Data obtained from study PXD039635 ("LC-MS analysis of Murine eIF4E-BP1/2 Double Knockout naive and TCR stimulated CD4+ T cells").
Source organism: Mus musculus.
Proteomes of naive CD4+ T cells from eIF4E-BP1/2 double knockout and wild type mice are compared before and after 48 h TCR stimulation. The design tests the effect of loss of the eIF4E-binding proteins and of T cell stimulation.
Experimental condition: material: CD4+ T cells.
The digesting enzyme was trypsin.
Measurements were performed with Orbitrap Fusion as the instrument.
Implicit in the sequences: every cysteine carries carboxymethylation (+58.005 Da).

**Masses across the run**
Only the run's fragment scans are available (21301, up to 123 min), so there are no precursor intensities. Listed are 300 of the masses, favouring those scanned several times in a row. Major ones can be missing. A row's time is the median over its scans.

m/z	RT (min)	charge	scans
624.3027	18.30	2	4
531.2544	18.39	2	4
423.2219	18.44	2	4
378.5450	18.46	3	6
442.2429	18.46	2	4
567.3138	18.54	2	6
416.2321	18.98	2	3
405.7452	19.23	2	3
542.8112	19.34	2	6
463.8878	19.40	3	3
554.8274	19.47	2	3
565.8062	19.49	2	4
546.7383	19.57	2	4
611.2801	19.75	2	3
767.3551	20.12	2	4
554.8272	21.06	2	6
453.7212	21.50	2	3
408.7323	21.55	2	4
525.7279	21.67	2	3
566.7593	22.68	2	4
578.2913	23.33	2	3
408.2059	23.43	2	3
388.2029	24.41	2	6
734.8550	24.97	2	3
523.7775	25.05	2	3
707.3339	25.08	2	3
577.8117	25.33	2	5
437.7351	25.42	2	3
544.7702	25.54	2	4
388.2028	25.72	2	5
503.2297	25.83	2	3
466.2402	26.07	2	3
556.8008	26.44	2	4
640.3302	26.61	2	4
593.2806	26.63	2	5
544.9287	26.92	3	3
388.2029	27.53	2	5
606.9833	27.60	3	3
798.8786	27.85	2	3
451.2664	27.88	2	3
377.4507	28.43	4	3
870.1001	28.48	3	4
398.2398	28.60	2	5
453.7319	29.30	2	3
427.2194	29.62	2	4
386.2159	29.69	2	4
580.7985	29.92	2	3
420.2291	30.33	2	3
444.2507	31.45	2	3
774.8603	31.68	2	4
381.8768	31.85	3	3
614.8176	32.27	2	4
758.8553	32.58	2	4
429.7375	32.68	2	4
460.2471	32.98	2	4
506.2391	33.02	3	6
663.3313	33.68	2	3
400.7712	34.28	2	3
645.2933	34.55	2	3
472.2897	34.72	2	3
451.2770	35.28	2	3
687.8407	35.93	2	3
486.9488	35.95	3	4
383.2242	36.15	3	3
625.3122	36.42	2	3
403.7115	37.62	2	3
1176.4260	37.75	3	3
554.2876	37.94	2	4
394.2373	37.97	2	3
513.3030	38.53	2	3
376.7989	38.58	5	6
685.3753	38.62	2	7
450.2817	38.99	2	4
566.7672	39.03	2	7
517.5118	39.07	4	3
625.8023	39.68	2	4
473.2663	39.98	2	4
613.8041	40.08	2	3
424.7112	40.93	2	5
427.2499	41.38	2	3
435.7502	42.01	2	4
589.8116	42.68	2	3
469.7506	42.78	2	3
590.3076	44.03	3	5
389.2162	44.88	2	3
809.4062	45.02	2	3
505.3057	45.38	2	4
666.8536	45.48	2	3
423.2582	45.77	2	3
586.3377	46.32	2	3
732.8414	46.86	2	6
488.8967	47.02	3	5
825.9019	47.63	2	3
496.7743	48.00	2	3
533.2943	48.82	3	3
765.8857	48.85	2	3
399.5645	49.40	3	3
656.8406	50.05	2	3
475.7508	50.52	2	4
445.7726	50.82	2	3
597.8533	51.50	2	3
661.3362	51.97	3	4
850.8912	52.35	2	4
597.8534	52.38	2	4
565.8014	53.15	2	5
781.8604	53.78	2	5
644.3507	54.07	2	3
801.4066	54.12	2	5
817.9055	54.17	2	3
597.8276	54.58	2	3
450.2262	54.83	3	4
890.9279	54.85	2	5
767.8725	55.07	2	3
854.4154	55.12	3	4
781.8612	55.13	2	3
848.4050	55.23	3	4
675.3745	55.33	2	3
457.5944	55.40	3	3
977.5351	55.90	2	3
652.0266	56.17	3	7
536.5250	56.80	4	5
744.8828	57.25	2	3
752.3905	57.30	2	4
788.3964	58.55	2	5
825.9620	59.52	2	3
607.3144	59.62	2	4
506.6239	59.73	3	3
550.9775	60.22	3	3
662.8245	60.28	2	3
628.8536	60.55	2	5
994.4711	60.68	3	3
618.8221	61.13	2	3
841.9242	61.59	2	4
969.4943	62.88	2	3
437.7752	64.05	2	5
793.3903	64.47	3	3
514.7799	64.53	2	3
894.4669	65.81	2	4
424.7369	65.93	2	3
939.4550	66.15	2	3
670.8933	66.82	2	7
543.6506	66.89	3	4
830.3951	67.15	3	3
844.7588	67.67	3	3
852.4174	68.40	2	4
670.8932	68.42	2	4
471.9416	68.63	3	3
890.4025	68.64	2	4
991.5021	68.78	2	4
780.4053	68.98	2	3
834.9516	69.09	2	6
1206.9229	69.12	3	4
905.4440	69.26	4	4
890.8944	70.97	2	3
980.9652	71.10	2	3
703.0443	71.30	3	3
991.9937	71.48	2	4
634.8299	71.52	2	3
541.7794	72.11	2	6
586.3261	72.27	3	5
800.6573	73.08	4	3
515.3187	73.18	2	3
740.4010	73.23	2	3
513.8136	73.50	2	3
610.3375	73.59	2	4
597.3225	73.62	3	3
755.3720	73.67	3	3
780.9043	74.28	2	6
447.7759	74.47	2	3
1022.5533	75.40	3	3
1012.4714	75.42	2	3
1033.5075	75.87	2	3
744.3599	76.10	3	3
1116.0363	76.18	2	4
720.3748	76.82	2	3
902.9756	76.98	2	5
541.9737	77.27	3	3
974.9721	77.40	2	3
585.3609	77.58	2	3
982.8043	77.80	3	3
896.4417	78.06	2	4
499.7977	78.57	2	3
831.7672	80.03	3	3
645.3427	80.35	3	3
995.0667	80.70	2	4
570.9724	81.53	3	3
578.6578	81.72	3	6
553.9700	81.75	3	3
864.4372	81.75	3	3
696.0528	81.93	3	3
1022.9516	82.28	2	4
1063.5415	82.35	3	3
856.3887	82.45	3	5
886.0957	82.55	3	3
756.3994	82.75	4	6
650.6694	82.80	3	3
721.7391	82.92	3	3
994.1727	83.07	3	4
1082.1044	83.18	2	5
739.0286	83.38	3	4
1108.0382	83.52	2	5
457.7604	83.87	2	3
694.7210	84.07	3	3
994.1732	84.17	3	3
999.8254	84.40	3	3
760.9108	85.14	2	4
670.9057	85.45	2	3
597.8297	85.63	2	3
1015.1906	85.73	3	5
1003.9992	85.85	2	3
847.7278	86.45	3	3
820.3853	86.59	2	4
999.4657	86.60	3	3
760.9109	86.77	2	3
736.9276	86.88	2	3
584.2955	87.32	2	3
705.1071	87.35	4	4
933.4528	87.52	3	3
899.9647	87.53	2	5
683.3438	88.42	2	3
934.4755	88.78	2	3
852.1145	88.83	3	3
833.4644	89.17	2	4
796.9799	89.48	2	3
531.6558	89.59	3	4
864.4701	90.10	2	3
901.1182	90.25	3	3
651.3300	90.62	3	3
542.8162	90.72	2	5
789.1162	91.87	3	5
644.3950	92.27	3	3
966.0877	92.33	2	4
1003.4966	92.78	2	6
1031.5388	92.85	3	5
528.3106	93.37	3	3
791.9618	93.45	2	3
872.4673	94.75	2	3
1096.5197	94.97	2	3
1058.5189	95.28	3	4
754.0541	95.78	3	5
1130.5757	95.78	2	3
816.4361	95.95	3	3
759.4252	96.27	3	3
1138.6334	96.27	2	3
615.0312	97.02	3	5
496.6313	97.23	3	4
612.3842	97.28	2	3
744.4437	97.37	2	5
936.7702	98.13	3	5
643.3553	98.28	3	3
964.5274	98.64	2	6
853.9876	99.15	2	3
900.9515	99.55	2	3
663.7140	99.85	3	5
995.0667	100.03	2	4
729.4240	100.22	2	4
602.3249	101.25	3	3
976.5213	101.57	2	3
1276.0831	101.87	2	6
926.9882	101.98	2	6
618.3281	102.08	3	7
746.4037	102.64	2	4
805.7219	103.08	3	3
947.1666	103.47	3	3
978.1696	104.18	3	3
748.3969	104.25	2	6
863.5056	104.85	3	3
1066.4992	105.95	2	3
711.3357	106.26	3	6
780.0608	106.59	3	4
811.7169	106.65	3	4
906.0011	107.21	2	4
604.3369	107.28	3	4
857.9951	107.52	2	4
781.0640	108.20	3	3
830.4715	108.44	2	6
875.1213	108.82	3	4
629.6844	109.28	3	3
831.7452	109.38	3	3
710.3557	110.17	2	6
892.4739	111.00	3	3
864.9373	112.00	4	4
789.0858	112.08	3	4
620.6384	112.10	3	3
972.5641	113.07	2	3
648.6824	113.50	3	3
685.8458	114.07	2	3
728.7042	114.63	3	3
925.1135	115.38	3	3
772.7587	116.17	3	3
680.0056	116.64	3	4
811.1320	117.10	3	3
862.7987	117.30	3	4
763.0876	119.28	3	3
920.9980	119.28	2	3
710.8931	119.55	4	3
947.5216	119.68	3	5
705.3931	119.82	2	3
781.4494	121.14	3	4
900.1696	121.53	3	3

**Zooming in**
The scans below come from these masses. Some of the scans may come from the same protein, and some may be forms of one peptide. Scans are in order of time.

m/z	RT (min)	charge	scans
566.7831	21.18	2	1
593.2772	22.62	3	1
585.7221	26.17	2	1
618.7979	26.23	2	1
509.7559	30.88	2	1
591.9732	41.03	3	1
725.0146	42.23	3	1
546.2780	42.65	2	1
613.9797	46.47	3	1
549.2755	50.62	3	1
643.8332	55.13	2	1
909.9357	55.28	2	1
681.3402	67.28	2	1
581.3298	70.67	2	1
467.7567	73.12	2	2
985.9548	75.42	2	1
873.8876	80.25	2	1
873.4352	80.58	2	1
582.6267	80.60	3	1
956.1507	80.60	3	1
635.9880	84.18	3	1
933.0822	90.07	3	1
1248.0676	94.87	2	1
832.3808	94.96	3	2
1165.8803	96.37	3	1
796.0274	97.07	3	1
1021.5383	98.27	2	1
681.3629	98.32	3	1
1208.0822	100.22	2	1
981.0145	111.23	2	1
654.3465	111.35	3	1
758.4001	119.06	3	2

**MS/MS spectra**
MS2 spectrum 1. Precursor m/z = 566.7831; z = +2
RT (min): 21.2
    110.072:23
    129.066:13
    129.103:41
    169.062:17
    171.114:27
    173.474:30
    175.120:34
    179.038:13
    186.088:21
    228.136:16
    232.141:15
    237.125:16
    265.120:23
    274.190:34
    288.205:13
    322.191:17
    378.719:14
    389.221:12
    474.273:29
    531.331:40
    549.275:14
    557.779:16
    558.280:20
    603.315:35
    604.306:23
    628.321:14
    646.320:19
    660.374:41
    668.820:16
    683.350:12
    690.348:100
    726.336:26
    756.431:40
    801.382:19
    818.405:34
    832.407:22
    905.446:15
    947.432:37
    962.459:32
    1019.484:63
Ion assignments: 690.348 (y6); 1019.484 (y10); 603.315 (y5); 175.120 (y1); 818.405 (y7); 274.190 (y2); 962.459 (y9); 474.273 (y4); 171.114 (b2); 558.280 (precursor-NH3++); 801.382 (y7-NH3); 557.779 (precursor-H2O++); 228.136 (b3); 905.446 (y8)
Call: LGGSQSEAEVR, probability 99%
Source protein: Epithelial-stromal interaction protein 1 (Epsti1, Q8VDI1)

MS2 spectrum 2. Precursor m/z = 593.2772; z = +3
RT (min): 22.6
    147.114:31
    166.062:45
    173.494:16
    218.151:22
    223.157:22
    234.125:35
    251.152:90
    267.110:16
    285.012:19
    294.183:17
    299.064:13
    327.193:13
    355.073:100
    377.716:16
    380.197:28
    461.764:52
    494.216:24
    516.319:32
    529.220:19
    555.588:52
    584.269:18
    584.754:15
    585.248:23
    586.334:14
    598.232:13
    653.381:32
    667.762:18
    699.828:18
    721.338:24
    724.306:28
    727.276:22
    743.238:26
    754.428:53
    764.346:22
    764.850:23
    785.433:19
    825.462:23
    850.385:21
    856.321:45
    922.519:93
Ion assignments: 922.519 (y9); 251.152 (b2); 754.428 (y7); 461.764 (y9++); 555.588 (y15+++); 856.321 (b7); 653.381 (y6); 516.319 (y5); 147.114 (y1); 380.197 (b3); 724.306 (b13++); 825.462 (y8); 764.850 (y14++ iso1); 223.157 (a2); 764.346 (y14++); 218.151 (y2); 727.276 (b6); 699.828 (y13++); 377.716 (y7++); 267.110 (internal HE); 327.193 (y6++); 598.232 (b5)
Call: IHEGCEEPATHNALAK, probability 99%
Source protein: Clathrin heavy chain 1 (Cltc, Q68FD5)

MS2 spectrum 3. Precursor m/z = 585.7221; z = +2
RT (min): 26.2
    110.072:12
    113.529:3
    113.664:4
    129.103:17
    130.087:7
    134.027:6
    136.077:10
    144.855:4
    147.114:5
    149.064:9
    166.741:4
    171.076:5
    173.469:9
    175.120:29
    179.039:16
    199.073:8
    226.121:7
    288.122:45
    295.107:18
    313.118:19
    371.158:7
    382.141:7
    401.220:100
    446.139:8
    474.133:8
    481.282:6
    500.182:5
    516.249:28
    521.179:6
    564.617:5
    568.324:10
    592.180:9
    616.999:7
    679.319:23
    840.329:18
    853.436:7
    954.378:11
Ion assignments: 401.220 (y3); 175.120 (y1); 516.249 (y4); 679.319 (y5); 313.118 (b3-H2O); 840.329 (y6); 954.378 (y7); 136.077 (Imm-Y); 474.133 (b4-H2O); 199.073 (b2-H2O)
Call: ESNCYDPER, probability 99%
Source protein: Clathrin heavy chain 1 (Cltc, Q68FD5)

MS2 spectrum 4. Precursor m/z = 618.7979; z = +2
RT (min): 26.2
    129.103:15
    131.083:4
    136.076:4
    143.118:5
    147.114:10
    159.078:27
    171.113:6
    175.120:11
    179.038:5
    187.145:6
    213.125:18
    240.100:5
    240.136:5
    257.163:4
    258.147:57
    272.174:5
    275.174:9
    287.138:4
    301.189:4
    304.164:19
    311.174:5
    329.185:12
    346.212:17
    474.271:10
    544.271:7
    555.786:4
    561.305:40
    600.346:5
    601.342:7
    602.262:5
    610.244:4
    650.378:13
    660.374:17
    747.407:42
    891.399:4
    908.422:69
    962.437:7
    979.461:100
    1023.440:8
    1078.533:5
Ion assignments: 979.461 (y9); 908.422 (y8); 258.147 (b3); 747.407 (y7); 561.305 (y5); 159.078 (b2); 660.374 (y6); 346.212 (y3); 129.103 (y1-H2O); 329.185 (b4); 474.271 (y4); 147.114 (y1); 275.174 (y2); 962.437 (b10); 171.113 (internal VA); 1078.533 (y10); 311.174 (b4-H2O); 240.136 (b3-H2O); 143.118 (internal VA-CO); 287.138 (internal SQA); 891.399 (b9); 301.189 (a4); 131.083 (a2); 257.163 (y2-H2O)
Call: TGVACSVSQAQK, probability 99%
Source protein: Large ribosomal subunit protein uL6 (Rpl9, P51410)

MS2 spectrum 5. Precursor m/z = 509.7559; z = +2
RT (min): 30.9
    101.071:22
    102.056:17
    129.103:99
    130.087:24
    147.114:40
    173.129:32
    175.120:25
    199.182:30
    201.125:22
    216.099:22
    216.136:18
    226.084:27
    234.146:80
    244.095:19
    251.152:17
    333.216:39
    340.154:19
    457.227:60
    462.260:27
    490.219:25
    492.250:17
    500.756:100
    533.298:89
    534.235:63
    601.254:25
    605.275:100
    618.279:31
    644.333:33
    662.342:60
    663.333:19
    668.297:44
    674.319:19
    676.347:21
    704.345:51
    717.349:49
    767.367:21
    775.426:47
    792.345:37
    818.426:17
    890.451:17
Ion assignments: 500.756 (precursor-H2O++); 129.103 (y1-H2O); 533.298 (y5); 234.146 (y2); 662.342 (y6); 775.426 (y7); 668.297 (b6-H2O); 147.114 (y1); 333.216 (y3); 644.333 (y6-H2O); 462.260 (y4); 226.084 (b2-H2O); 130.087 (y1-NH3); 101.071 (a1); 216.099 (a2); 767.367 (b7-H2O); 340.154 (b3-NH3); 244.095 (b2); 216.136 (y2-H2O); 890.451 (y8); 102.056 (Imm-E)
Call: QDLEAEVSK, probability 99%
Source protein: Protein diaphanous homolog 1 (Diaph1, O08808)

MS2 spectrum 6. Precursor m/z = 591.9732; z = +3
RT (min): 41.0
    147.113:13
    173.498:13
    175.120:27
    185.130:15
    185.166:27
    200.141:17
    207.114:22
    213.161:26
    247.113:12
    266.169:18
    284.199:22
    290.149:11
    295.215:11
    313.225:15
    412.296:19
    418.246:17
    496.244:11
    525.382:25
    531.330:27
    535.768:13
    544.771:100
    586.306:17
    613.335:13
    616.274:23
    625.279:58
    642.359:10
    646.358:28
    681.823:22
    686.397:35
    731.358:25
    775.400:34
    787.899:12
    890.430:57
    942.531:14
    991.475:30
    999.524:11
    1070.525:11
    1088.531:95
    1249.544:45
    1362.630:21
Ion assignments: 544.771 (y9++); 1088.531 (y9); 625.279 (y10++); 890.430 (y7); 1249.544 (y10); 686.397 (b6); 775.400 (y6); 991.475 (y8); 646.358 (y5); 175.120 (y1); 531.330 (y4); 185.166 (internal IV-CO); 213.161 (internal IV); 731.358 (y12++); 525.382 (b5); 616.274 (y10-H2O++); 284.199 (internal AIV); 681.823 (y11++); 1362.630 (y11); 412.296 (b4); 266.169 (y4++); 586.306 (precursor-NH3+++); 200.141 (b2); 418.246 (y3); 185.130 (internal AI); 313.225 (b3); 535.768 (y9-H2O++); 787.899 (y13++); 290.149 (y2); 999.524 (b9); 496.244 (y8++); 295.215 (b3-H2O); 1070.525 (y9-H2O)
Call: KAIVICPTDEDLKDR, probability 99%
Source protein: Heterogeneous nuclear ribonucleoprotein U-like protein 1 (Hnrnpul1, Q8VDM6)

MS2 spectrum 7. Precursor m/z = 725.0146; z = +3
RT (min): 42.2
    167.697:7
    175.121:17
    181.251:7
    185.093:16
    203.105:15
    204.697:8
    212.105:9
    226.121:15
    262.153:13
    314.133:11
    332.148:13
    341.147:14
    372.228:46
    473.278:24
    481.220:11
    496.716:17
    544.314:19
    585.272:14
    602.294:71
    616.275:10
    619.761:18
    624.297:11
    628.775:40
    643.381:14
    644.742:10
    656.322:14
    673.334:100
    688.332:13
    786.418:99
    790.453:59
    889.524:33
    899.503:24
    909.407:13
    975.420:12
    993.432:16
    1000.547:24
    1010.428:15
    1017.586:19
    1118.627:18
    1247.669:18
Ion assignments: 673.334 (y6); 786.418 (y7); 602.294 (y5); 628.775 (b13-H2O++); 1000.547 (y9); 899.503 (y8); 496.716 (b11-H2O++); 175.121 (y1); 1010.428 (b11); 585.272 (y5-NH3); 341.147 (internal PNE); 262.153 (y2); 212.105 (internal PN)
Call: QGHADQGSAGTYTLIAPNESR, probability 90%
Source protein: Epithelial-stromal interaction protein 1 (Epsti1, Q8VDI1)

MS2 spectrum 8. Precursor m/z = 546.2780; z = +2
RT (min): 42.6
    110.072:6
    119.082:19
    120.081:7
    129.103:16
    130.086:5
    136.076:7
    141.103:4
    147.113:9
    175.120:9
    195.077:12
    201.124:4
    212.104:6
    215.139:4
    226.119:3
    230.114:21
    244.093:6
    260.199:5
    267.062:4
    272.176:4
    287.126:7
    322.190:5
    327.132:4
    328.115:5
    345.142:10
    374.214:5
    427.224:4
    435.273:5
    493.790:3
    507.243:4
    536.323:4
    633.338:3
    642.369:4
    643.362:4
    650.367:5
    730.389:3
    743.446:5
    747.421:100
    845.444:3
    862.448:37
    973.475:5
Ion assignments: 747.421 (y6); 862.448 (y7); 230.114 (b2); 345.142 (b3); 175.120 (y1); 120.081 (Imm-F); 212.104 (b2-H2O); 244.093 (internal QD); 435.273 (y3); 374.214 (y6++); 973.475 (y8-NH3); 328.115 (b3-NH3); 322.190 (y2); 650.367 (y5); 215.139 (internal TI); 536.323 (y4); 327.132 (b3-H2O); 633.338 (y5-NH3); 730.389 (y6-NH3)
Call: TQDPNTIFR, probability 99%
Source protein: Ras GTPase-activating protein 3 (Rasa3, Q60790)

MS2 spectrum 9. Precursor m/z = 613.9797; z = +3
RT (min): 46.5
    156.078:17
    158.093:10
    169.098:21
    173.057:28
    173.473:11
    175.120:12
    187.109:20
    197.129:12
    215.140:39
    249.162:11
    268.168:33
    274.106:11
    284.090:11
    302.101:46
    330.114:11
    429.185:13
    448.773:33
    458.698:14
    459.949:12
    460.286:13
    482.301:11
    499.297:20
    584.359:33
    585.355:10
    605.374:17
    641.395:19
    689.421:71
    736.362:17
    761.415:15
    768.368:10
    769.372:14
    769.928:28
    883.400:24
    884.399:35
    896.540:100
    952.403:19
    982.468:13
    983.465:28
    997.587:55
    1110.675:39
Ion assignments: 896.540 (y8); 689.421 (y13++); 997.587 (y9); 302.101 (b3); 1110.675 (y10); 215.140 (internal IT); 448.773 (y8++); 584.359 (y5); 268.168 (internal PAV); 769.928 (y14++); 173.057 (b2); 169.098 (internal PA); 499.297 (y9++); 605.374 (y11++); 761.415 (y14-NH3++); 429.185 (internal CPAV); 175.120 (y1); 197.129 (internal IT-H2O); 274.106 (a3); 284.090 (b3-H2O); 330.114 (internal CPA); 482.301 (internal PAVIT); 158.093 (y1-NH3)
Call: DGECPAVITPSKPLAQR, probability 99%
Source protein: Choline transporter-like protein 2 (Slc44a2, Q8BY89)

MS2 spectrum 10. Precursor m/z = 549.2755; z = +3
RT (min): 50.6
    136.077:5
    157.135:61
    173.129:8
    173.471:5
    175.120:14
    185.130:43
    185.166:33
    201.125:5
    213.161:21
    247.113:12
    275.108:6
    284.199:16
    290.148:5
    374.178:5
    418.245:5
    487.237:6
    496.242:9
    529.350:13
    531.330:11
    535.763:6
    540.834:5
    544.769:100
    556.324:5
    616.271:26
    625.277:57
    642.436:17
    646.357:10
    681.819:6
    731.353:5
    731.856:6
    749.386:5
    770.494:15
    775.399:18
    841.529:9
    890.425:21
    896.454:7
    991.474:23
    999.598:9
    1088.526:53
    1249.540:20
Against scan 6, this peptide measures about 128.09 Da lighter. Recurring here: that scan's y8, y8++, y9, y9++, y10, y10++, y11++ and y12++. Shifted by that mass: scan 6's b3 to 185.130 (b2 here), b4 to 284.199 (b3 here).
Ion assignments: 544.769 (y9++); 157.135 (a2); 625.277 (y10++); 1088.526 (y9); 185.130 (b2); 185.166 (internal IV-CO); 616.271 (y10-H2O++); 991.474 (y8); 213.161 (internal IV); 890.425 (y7); 1249.540 (y10); 775.399 (y6); 284.199 (b3); 175.120 (y1); 247.113 (internal IC-CO); 531.330 (y4); 646.357 (y5); 496.242 (y8++); 731.856 (y12++ iso1); 681.819 (y11++); 535.763 (y9-H2O++); 487.237 (y8-H2O++); 275.108 (internal IC); 418.245 (y3); 374.178 (internal VIC); 731.353 (y12++); 290.148 (y2)
Call: AIVICPTDEDLKDR, probability 99%
Source protein: Heterogeneous nuclear ribonucleoprotein U-like protein 1 (Hnrnpul1, Q8VDM6)

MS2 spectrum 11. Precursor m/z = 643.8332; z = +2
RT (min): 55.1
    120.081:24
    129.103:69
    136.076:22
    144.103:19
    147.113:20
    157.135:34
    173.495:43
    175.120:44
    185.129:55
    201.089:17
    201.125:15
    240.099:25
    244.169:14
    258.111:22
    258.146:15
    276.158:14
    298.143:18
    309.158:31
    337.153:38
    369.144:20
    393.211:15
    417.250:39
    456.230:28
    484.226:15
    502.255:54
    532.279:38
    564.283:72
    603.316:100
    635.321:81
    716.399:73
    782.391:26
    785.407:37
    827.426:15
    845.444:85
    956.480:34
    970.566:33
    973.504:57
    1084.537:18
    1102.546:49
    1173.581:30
Ion assignments: 603.316 (y5); 845.444 (y7); 635.321 (precursor-NH3++); 716.399 (y6); 973.504 (y8); 185.129 (b2); 1102.546 (y9); 175.120 (y1); 417.250 (y3); 532.279 (y4); 956.480 (y8-NH3); 157.135 (a2); 1173.581 (y10); 240.099 (internal EQ-H2O); 258.111 (internal EQ); 1084.537 (y9-H2O); 201.089 (internal AE); 827.426 (y7-H2O)
Call: IAEQELADLER, probability 99%
Source protein: Epithelial-stromal interaction protein 1 (Epsti1, Q8VDI1)

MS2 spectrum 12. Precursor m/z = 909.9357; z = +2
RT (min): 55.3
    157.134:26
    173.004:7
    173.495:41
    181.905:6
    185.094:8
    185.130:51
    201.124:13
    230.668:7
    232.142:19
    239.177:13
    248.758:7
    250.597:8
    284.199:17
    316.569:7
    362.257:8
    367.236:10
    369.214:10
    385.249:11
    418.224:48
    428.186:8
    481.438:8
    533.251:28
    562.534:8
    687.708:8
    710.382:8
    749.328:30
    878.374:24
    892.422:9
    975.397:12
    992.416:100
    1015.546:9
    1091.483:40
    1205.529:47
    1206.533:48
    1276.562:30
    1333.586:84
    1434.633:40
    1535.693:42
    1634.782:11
Ion assignments: 992.416 (y8); 1333.586 (y12); 185.130 (b2); 1206.533 (y10 iso1); 418.224 (y3); 1205.529 (y10); 1535.693 (y14); 1091.483 (y9); 1434.633 (y13); 749.328 (y6); 1276.562 (y11); 533.251 (y4); 157.134 (a2); 878.374 (y7); 232.142 (y2); 284.199 (b3); 201.124 (internal VT); 975.397 (y8-NH3); 385.249 (b4); 367.236 (b4-H2O); 710.382 (b8-H2O)
Call: ALVTTGANVNETDDWGR, probability 99%
Source protein: Serine/threonine-protein phosphatase 6 regulatory ankyrin repeat subunit B (Ankrd44, B2RXR6)

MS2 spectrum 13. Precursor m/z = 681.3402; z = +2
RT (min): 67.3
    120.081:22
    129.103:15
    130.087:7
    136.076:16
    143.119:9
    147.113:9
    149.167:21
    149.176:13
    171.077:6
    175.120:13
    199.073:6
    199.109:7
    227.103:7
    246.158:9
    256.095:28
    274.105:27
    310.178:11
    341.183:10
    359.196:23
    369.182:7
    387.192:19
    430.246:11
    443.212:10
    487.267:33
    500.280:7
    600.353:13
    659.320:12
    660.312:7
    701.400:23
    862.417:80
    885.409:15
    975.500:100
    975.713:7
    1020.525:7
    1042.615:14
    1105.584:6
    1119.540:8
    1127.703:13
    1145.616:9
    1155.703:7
Ion assignments: 975.500 (y9); 862.417 (y8); 487.267 (y5); 256.095 (b3-H2O); 274.105 (b3); 359.196 (a4); 701.400 (y7); 387.192 (b4); 175.120 (y1); 600.353 (y6); 430.246 (y4); 1145.616 (y11); 500.280 (b5); 369.182 (b4-H2O); 199.073 (b2-H2O)
Call: N[Deamidated]TGIICTIGPASR, probability 98%
Source protein: Pyruvate kinase PKM (Pkm, P52480)

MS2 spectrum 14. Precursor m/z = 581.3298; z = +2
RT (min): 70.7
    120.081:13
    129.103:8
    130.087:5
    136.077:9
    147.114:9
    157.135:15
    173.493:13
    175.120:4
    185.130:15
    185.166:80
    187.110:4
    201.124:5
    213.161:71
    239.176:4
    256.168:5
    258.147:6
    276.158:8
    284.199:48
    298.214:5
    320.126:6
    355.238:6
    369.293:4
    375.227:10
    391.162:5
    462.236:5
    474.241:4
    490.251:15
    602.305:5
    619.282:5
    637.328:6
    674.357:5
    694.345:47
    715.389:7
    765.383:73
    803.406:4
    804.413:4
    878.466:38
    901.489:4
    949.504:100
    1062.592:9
Ion assignments: 949.504 (y9); 185.166 (a2); 765.383 (y7); 213.161 (b2); 284.199 (b3); 694.345 (y6); 878.466 (y8); 185.130 (internal LA); 490.251 (y4); 157.135 (internal LA-CO); 120.081 (Imm-F); 375.227 (y3); 147.114 (y1); 1062.592 (y10); 276.158 (y2); 129.103 (y1-H2O); 258.147 (y2-H2O); 637.328 (y5); 320.126 (internal GFD); 298.214 (internal LAL); 391.162 (internal AGFD); 256.168 (internal ALA); 130.087 (y1-NH3)
Call: VLALAGFDVEK, probability 99%
Source protein: Protein LZIC (Lzic, Q8K3C3)

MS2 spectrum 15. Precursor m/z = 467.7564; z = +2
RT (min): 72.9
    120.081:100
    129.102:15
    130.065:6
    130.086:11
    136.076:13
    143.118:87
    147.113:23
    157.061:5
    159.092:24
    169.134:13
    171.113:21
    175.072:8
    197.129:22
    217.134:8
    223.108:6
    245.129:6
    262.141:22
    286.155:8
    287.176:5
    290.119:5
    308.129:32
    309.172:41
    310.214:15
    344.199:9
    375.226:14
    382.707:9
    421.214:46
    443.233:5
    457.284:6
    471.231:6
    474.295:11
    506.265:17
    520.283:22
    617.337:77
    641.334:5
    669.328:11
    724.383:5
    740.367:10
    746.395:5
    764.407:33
Ion assignments: 120.081 (Imm-F); 143.118 (a2); 617.337 (y5); 421.214 (y3); 309.172 (y5++); 764.407 (y6); 308.129 (y2); 147.113 (y1); 520.283 (y4); 197.129 (internal PV); 171.113 (b2); 129.102 (y1-H2O); 310.214 (internal PVL); 169.134 (internal PV-CO); 130.086 (y1-NH3); 344.199 (internal FPV); 382.707 (y6++); 217.134 (internal FP-CO); 471.231 (internal PVLC); 245.129 (internal FP); 457.284 (internal IFPV); 290.119 (y2-H2O)
Call: GIFPVLCK, probability 99%
Source protein: Pyruvate kinase PKM (Pkm, P52480)

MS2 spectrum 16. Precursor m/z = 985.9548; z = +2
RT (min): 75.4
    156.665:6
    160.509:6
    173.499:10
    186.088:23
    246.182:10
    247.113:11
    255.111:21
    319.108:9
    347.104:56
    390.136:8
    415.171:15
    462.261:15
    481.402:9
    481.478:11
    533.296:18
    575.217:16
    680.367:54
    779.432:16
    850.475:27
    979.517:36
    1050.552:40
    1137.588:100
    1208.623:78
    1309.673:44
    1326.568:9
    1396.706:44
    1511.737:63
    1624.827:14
Ion assignments: 1137.588 (y11); 1208.623 (y12); 1511.737 (y15); 347.104 (b3); 680.367 (y6); 1396.706 (y14); 1309.673 (y13); 1050.552 (y10); 979.517 (y9); 850.475 (y8); 186.088 (b2); 533.296 (y5); 575.217 (b5); 779.432 (y7); 462.261 (y4); 1624.827 (y16); 246.182 (y2); 319.108 (a3); 390.136 (internal CID)
Call: ANCIDSTASAEAVFASEVK, probability 99%
Source protein: rRNA 2'-O-methyltransferase fibrillarin (Fbl, P35550)

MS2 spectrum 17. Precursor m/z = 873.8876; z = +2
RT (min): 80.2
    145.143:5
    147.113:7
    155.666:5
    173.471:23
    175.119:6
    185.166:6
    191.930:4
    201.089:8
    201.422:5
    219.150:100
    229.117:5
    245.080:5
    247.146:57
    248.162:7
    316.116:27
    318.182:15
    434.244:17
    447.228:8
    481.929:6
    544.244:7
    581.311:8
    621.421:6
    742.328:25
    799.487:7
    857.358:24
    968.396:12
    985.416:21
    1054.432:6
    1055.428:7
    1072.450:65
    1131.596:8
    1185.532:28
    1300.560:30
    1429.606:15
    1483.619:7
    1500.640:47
Ion assignments: 219.150 (a2); 1072.450 (y8); 247.146 (b2); 1500.640 (y12); 1300.560 (y10); 1185.532 (y9); 316.116 (internal AED); 742.328 (y5); 857.358 (y6); 985.416 (y7); 434.244 (y3); 1429.606 (y11); 318.182 (b3); 968.396 (y7-NH3); 447.228 (b4); 201.089 (internal AE); 581.311 (y4); 1483.619 (y12-NH3); 248.162 (y2); 147.113 (y1); 1055.428 (y8-NH3); 544.244 (b5-H2O); 1054.432 (y8-H2O); 245.080 (internal ED)
Call: FVAEDLSQDCFWTK, probability 99%
Source protein: Protein diaphanous homolog 1 (Diaph1, O08808)

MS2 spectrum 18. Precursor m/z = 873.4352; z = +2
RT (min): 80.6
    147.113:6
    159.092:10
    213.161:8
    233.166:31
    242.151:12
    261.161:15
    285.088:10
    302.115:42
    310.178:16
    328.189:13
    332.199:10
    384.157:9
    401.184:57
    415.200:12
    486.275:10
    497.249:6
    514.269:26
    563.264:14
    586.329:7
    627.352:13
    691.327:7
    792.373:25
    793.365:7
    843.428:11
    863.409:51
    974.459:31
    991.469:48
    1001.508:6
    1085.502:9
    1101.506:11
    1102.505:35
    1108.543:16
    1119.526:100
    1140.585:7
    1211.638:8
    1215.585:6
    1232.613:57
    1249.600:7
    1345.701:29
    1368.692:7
Ion assignments: 1119.526 (y9); 1232.613 (y10); 401.184 (b3); 863.409 (y7); 991.469 (y8); 302.115 (b2); 1102.505 (y9-NH3); 1345.701 (y11); 514.269 (b4); 792.373 (y6); 563.264 (y4); 328.189 (internal DVL); 627.352 (b5); 242.151 (internal IQ); 486.275 (a4); 159.092 (Imm-W); 213.161 (internal VL); 691.327 (y5); 1215.585 (y10-NH3)
Call: WDVLIQQATQCLNR, probability 99%
Source protein: Heterogeneous nuclear ribonucleoprotein U-like protein 1 (Hnrnpul1, Q8VDM6)

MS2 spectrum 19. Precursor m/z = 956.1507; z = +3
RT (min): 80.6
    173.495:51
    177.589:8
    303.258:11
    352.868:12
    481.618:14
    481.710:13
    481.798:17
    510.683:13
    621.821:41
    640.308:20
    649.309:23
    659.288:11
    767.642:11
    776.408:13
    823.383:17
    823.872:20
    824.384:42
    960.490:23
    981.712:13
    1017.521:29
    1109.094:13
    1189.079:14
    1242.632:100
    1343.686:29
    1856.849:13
Ion assignments: 1242.632 (y11); 621.821 (y11++); 1343.686 (y12); 1017.521 (y9); 960.490 (y8); 776.408 (y6)
Call: QQEAPSNLSVNELLTPQGPSPFTQQR, probability 60%; another sequence or form, probability 40%
Source protein: Serine/threonine-protein kinase A-Raf (Araf, P04627), if the peptide is right

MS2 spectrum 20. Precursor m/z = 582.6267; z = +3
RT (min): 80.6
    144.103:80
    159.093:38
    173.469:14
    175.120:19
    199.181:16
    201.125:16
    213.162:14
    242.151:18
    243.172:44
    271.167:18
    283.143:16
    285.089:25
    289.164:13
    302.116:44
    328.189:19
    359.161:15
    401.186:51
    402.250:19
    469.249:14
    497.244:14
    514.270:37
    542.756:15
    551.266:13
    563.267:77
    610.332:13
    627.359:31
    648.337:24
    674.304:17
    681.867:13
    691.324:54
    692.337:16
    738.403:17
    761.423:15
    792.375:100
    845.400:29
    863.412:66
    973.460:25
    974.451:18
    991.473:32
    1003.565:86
Same neutral mass as scan 18, in a different charge state and at about the same time. The peaks in common include that scan's b3, b4, b5, y4, y5, y6, y7 and y8.
Ion assignments: 792.375 (y6); 563.267 (y4); 863.412 (y7); 691.324 (y5); 401.186 (b3); 302.116 (b2); 159.093 (Imm-W); 514.270 (b4); 991.473 (y8); 627.359 (b5); 845.400 (y7-H2O); 973.460 (y8-H2O); 402.250 (y3); 328.189 (internal DVL); 175.120 (y1); 242.151 (internal IQ); 974.451 (y8-NH3); 674.304 (y5-NH3); 213.162 (internal VL); 289.164 (y2); 551.266 (y9-H2O++)
Call: WDVLIQQATQCLNR, probability 99%
Source protein: Heterogeneous nuclear ribonucleoprotein U-like protein 1 (Hnrnpul1, Q8VDM6)

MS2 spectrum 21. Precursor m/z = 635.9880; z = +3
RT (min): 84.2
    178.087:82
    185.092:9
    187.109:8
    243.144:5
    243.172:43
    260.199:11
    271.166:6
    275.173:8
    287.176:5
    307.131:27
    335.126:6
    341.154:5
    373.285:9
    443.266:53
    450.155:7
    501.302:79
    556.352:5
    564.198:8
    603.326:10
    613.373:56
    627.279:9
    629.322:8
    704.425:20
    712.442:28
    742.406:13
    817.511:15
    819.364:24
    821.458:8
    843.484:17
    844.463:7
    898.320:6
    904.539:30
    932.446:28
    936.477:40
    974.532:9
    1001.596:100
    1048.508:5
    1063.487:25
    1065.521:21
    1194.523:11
Ion assignments: 613.373 (y7); 443.266 (y5); 712.442 (y8); 932.446 (b8); 1063.487 (b9); 819.364 (b7); 843.484 (y9); 1194.523 (b10); 974.532 (y10); 275.173 (y3); 187.109 (y2-NH3); 556.352 (y6); 287.176 (b3)
Call: SKAECEILMMVGLPAAGK, probability 99%
Source protein: Heterogeneous nuclear ribonucleoprotein U-like protein 1 (Hnrnpul1, Q8VDM6)

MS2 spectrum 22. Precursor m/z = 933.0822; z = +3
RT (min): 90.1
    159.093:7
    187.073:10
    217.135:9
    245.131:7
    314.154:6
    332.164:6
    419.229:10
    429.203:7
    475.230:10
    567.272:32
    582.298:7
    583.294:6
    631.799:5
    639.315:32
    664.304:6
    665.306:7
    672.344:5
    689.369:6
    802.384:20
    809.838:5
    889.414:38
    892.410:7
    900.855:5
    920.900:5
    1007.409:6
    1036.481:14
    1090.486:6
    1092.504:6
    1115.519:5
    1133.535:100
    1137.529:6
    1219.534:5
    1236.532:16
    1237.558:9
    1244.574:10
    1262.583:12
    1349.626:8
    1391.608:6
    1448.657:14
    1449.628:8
Ion assignments: 1133.535 (y11); 889.414 (y9); 567.272 (y11++); 639.315 (y7); 802.384 (y8); 1236.532 (b11); 1448.657 (y14); 1036.481 (y10); 1262.583 (y12); 1244.574 (y12-H2O); 419.229 (y5); 187.073 (internal GE); 217.135 (internal PF-CO); 1349.626 (b12); 245.131 (internal PF); 159.093 (Imm-W); 429.203 (internal LGEE); 582.298 (y6); 314.154 (internal PFS-H2O); 1007.409 (b9); 1391.608 (y13); 332.164 (internal PFS); 631.799 (y12++); 672.344 (b6); 1115.519 (y11-H2O)
Call: IGWSLDSCSTQLGEEPFSYGYGGTGK, probability 99%
Source protein: Heterogeneous nuclear ribonucleoprotein U-like protein 1 (Hnrnpul1, Q8VDM6)

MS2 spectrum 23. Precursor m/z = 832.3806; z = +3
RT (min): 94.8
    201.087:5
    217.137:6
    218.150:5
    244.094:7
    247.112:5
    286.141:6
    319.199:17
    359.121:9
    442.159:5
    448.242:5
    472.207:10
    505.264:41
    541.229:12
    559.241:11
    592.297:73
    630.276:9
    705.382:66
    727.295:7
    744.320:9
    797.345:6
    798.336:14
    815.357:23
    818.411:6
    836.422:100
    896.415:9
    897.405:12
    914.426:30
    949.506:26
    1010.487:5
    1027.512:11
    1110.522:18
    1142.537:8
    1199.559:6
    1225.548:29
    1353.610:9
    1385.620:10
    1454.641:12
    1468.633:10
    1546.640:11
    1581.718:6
Ion assignments: 836.422 (y8); 592.297 (y6); 705.382 (y7); 505.264 (y5); 914.426 (b10); 1225.548 (y11); 949.506 (y9); 815.357 (b9); 1110.522 (y10); 319.199 (y3); 798.336 (b9-NH3); 541.229 (b6-H2O); 897.405 (b10-NH3); 559.241 (b6); 1027.512 (b11); 1546.640 (b16); 1385.620 (b15); 1468.633 (y14); 744.320 (b8); 1353.610 (y13); 359.121 (internal DGAD); 630.276 (b7); 896.415 (b10-H2O); 1142.537 (b12); 244.094 (internal DGA); 727.295 (b8-NH3); 286.141 (internal DVA); 818.411 (y8-H2O); 797.345 (b9-H2O); 1199.559 (b13); 1581.718 (y15); 1010.487 (b11-NH3); 201.087 (b2); 448.242 (y4); 218.150 (y2); 442.159 (b5-H2O)
Call: AEGSDVANAVLDGADCIMLSGETAK, probability 99%
Source protein: Pyruvate kinase PKM (Pkm, P52480)

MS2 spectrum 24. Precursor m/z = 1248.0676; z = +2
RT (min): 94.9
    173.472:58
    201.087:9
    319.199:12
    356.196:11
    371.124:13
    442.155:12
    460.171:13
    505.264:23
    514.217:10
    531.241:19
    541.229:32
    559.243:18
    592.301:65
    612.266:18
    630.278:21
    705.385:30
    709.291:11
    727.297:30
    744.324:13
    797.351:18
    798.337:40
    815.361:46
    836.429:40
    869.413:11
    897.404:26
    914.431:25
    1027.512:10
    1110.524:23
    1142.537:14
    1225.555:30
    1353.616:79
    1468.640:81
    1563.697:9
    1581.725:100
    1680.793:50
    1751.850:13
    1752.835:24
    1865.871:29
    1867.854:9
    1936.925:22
The same neutral mass as scan 23, in a different charge state and at about the same time. Recurring here: scan 23's y6, y7, y8, y10, y11, y13, y14 and y15.
Ion assignments: 1581.725 (y15); 1468.640 (y14); 1353.616 (y13); 592.301 (y6); 1680.793 (y16); 815.361 (b9); 798.337 (b9-NH3); 836.429 (y8); 541.229 (b6-H2O); 705.385 (y7); 727.297 (b8-NH3); 1225.555 (y11); 1865.871 (y18); 897.404 (b10-NH3); 914.431 (b10); 1110.524 (y10); 505.264 (y5); 1936.925 (y19); 630.278 (b7); 797.351 (b9-H2O); 559.243 (b6); 612.266 (b7-H2O); 1142.537 (b12); 1751.850 (y17); 744.324 (b8); 460.171 (b5); 319.199 (y3); 442.155 (b5-H2O); 356.196 (internal VANA); 1027.512 (b11); 1563.697 (y15-H2O); 201.087 (b2)
Call: AEGSDVANAVLDGADCIMLSGETAK, probability 99%
Source protein: Pyruvate kinase PKM (Pkm, P52480)

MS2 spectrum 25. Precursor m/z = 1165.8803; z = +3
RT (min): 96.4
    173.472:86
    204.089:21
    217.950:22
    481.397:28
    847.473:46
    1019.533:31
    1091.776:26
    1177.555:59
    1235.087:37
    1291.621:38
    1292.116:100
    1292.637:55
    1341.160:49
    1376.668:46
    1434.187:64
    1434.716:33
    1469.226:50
Ion assignments: 1292.116 (y24++ iso1); 1177.555 (y22++); 1469.226 (y28++); 1341.160 (y25++); 1376.668 (y26++); 847.473 (y7); 1291.621 (y24++); 1235.087 (y23++); 1019.533 (y9)
Call: AEGSDVANAVLDGADCIMLSGETAKGDYPLEAVR, probability 60%; another sequence or form, probability 40%
Source protein: Pyruvate kinase PKM (Pkm, P52480), if the peptide is right

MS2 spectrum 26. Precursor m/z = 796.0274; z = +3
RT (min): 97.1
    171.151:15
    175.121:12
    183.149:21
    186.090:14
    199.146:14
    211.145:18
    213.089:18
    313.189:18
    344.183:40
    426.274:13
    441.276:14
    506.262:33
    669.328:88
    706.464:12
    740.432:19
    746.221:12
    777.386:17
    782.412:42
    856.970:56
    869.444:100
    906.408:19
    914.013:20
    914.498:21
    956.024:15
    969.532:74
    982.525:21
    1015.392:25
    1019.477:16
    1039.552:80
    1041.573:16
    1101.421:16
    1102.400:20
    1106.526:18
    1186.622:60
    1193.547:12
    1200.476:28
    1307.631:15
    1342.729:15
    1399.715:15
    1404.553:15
Ion assignments: 869.444 (y7); 669.328 (y5); 1039.552 (y9); 1186.622 (y10); 782.412 (y6); 506.262 (y4); 1200.476 (b11); 982.525 (y8); 213.089 (internal PD); 186.090 (b2); 175.121 (y1); 746.221 (internal PDPNCC); 1193.547 (precursor++)
Call: ANPDPNCCLGVFGLSLYTTER, probability 90%
Source protein: Transformer-2 protein homolog beta (Tra2b, P62996)

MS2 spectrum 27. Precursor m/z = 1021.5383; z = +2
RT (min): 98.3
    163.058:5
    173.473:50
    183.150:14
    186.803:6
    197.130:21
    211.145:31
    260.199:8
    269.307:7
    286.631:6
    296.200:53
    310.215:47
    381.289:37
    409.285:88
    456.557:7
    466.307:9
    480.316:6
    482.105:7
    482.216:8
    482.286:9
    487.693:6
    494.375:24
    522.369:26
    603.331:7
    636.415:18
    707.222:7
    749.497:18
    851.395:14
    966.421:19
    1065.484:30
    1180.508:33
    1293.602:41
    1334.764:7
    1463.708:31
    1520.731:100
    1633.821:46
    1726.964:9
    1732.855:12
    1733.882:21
Ion assignments: 1520.731 (y14); 409.285 (b4); 296.200 (internal PVV); 310.215 (b3); 1633.821 (y15); 1293.602 (y11); 381.289 (a4); 1180.508 (y10); 1463.708 (y13); 211.145 (b2); 1065.484 (y9); 522.369 (b5); 494.375 (a5); 197.130 (internal PV); 966.421 (y8); 749.497 (b8); 636.415 (b7); 183.150 (a2); 851.395 (y7); 466.307 (internal PVVIG); 260.199 (y2)
Call: LPVVIGGLLDVDCSEDVIK, probability 99%
Source protein: Clathrin heavy chain 1 (Cltc, Q68FD5)

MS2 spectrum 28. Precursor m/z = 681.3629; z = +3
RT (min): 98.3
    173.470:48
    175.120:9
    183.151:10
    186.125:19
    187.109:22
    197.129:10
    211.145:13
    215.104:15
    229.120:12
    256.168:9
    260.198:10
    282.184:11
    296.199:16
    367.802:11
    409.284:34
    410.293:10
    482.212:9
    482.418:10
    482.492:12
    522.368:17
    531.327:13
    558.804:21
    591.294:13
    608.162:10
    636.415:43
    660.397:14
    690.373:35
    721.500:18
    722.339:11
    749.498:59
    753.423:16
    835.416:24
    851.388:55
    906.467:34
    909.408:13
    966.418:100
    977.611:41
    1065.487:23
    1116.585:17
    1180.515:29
The same neutral mass as scan 27, at another charge and at about the same time. The peaks in common include scan 27's b5, b7, b8, y2, y7, y8, y9 and y10.
Ion assignments: 966.418 (y8); 749.498 (b8); 851.388 (y7); 636.415 (b7); 977.611 (b10); 690.373 (y6); 409.284 (b4); 1180.515 (y10); 1065.487 (y9); 187.109 (internal DV-CO); 721.500 (a8); 522.368 (b5); 296.199 (internal PVV); 215.104 (internal DV); 211.145 (b2); 229.120 (internal LD); 197.129 (internal PV); 260.198 (y2); 183.151 (a2)
Call: LPVVIGGLLDVDCSEDVIK, probability 99%
Source protein: Clathrin heavy chain 1 (Cltc, Q68FD5)

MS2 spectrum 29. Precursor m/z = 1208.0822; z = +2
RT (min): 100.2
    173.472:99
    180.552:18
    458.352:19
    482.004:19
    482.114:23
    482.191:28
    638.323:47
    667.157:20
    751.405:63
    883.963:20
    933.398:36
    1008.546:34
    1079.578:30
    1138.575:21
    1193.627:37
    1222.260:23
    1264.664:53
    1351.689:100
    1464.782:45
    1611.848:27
Ion assignments: 1351.689 (y13); 751.405 (y6); 1264.664 (y12); 638.323 (y5); 1464.782 (y14); 1193.627 (y11); 933.398 (b8-H2O); 1008.546 (y9); 1079.578 (y10); 1611.848 (y15)
Call: LTEDDETFLSANASAVLSQFEK, probability 90%
Source protein: Protein LZIC (Lzic, Q8K3C3)

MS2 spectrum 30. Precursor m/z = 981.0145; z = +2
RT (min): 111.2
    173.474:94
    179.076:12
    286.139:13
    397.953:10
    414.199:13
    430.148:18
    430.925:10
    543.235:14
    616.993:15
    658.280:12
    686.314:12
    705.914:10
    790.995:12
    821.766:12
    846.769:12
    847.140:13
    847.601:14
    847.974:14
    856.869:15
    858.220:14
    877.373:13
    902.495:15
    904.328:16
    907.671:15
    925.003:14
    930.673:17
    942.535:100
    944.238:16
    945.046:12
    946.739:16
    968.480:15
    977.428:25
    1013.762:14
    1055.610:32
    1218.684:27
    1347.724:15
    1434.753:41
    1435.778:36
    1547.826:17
Ion assignments: 942.535 (y8); 1434.753 (y12); 1055.610 (y9); 1218.684 (y10); 1547.826 (y13); 1347.724 (y11); 414.199 (b4); 286.139 (b3)
Call: DGIQLSEYLPEVTDLLR, probability 90%
Source protein: Nuclear pore complex protein Nup133 (Nup133, Q8R0G9)

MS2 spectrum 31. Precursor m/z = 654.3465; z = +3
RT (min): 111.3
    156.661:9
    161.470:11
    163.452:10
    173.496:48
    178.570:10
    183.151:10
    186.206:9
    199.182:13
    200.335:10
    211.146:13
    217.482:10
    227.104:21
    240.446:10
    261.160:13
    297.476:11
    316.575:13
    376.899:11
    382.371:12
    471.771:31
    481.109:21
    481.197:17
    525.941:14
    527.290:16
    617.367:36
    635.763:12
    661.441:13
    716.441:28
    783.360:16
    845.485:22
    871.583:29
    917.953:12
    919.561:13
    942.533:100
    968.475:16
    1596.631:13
Ion assignments: 942.533 (y8); 617.367 (y5); 471.771 (y8++); 716.441 (y6); 845.485 (y7); 527.290 (b5)
Call: DGIQLSEYLPEVTDLLR, probability 90%
Source protein: Nuclear pore complex protein Nup133 (Nup133, Q8R0G9)

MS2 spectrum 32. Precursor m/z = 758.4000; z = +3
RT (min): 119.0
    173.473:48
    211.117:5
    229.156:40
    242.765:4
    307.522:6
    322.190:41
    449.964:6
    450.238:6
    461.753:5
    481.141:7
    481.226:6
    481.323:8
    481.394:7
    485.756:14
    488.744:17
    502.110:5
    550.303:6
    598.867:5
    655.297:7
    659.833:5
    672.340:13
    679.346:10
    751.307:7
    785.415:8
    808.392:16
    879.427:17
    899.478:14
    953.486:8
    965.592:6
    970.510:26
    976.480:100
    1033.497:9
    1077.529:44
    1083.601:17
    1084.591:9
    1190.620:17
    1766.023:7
Ion assignments: 976.480 (y8); 1077.529 (y9); 322.190 (y2); 970.510 (b9); 1190.620 (y10); 1083.601 (b10); 879.427 (y7); 488.744 (y8++); 808.392 (y6); 899.478 (b8); 672.340 (b6); 679.346 (y5); 953.486 (b9-NH3); 655.297 (internal PAEELD); 550.303 (y4)
Call: VGCLQLINALITPAEELDFR, probability 99%
Source protein: Protein diaphanous homolog 1 (Diaph1, O08808)

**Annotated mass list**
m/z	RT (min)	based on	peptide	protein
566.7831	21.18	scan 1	LGGSQSEAEVR	Epsti1
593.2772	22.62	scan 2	IHEGCEEPATHNALAK	Cltc
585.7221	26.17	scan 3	ESNCYDPER	Cltc
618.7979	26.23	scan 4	TGVACSVSQAQK	Rpl9
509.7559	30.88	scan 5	QDLEAEVSK	Diaph1
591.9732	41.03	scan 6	KAIVICPTDEDLKDR	Hnrnpul1
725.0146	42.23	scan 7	QGHADQGSAGTYTLIAPNESR	Epsti1
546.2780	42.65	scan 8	TQDPNTIFR	Rasa3
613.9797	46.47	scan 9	DGECPAVITPSKPLAQR	Slc44a2
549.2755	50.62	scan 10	AIVICPTDEDLKDR	Hnrnpul1
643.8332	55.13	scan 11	IAEQELADLER	Epsti1
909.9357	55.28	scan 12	ALVTTGANVNETDDWGR	Ankrd44
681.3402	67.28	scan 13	N[Deamidated]TGIICTIGPASR	Pkm
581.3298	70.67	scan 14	VLALAGFDVEK	Lzic
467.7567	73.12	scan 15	GIFPVLCK	Pkm
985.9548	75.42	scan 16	ANCIDSTASAEAVFASEVK	Fbl
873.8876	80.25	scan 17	FVAEDLSQDCFWTK	Diaph1
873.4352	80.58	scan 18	WDVLIQQATQCLNR	Hnrnpul1
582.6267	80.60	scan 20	WDVLIQQATQCLNR	Hnrnpul1
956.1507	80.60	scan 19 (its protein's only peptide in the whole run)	QQEAPSNLSVNELLTPQGPSPFTQQR (uncertain)	Araf, if the peptide is right (rests on one peptide)
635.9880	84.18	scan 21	SKAECEILMMVGLPAAGK	Hnrnpul1
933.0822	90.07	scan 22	IGWSLDSCSTQLGEEPFSYGYGGTGK	Hnrnpul1
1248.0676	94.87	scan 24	AEGSDVANAVLDGADCIMLSGETAK	Pkm
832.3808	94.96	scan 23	AEGSDVANAVLDGADCIMLSGETAK	Pkm
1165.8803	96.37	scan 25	AEGSDVANAVLDGADCIMLSGETAKGDYPLEAVR (uncertain)	Pkm, if the peptide is right
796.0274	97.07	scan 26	ANPDPNCCLGVFGLSLYTTER	Tra2b
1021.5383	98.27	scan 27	LPVVIGGLLDVDCSEDVIK	Cltc
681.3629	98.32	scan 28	LPVVIGGLLDVDCSEDVIK	Cltc
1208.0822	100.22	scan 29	LTEDDETFLSANASAVLSQFEK	Lzic
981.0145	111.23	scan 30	DGIQLSEYLPEVTDLLR	Nup133
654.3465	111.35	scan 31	DGIQLSEYLPEVTDLLR	Nup133
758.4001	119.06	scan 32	VGCLQLINALITPAEELDFR	Diaph1

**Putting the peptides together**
- Scans 1, 7 and 11: 3 peptides of Epithelial-stromal interaction protein 1 (Epsti1, Q8VDI1). These scans cover residues 53-73, 80-90 and 107-117 of its 314 residues.
- Scans 2, 3, 27 and 28: 3 peptides of Clathrin heavy chain 1 (Cltc, Q68FD5). These scans cover residues 750-758, 812-830 and 866-881 of its 1675 residues.
- Scans 5, 17 and 32: 3 peptides of Protein diaphanous homolog 1 (Diaph1, O08808). These scans cover residues 303-322, 526-534 and 770-783 of its 1255 residues.
- Scans 6, 10, 18, 20, 21 and 22: 5 peptides of Heterogeneous nuclear ribonucleoprotein U-like protein 1 (Hnrnpul1, Q8VDM6). These scans cover residues 285-310, 418-435, 478-491 and 528-542 of its 859 residues.
- Scans 13, 15, 23 and 24: 3 peptides of Pyruvate kinase PKM (Pkm, P52480). These scans cover residues 44-56, 343-367 and 468-475 of its 531 residues. Scan 25 may belong here too.
- Scans 14 and 29: 2 peptides of Protein LZIC (Lzic, Q8K3C3). These scans cover residues 145-166 and 177-187 of its 190 residues.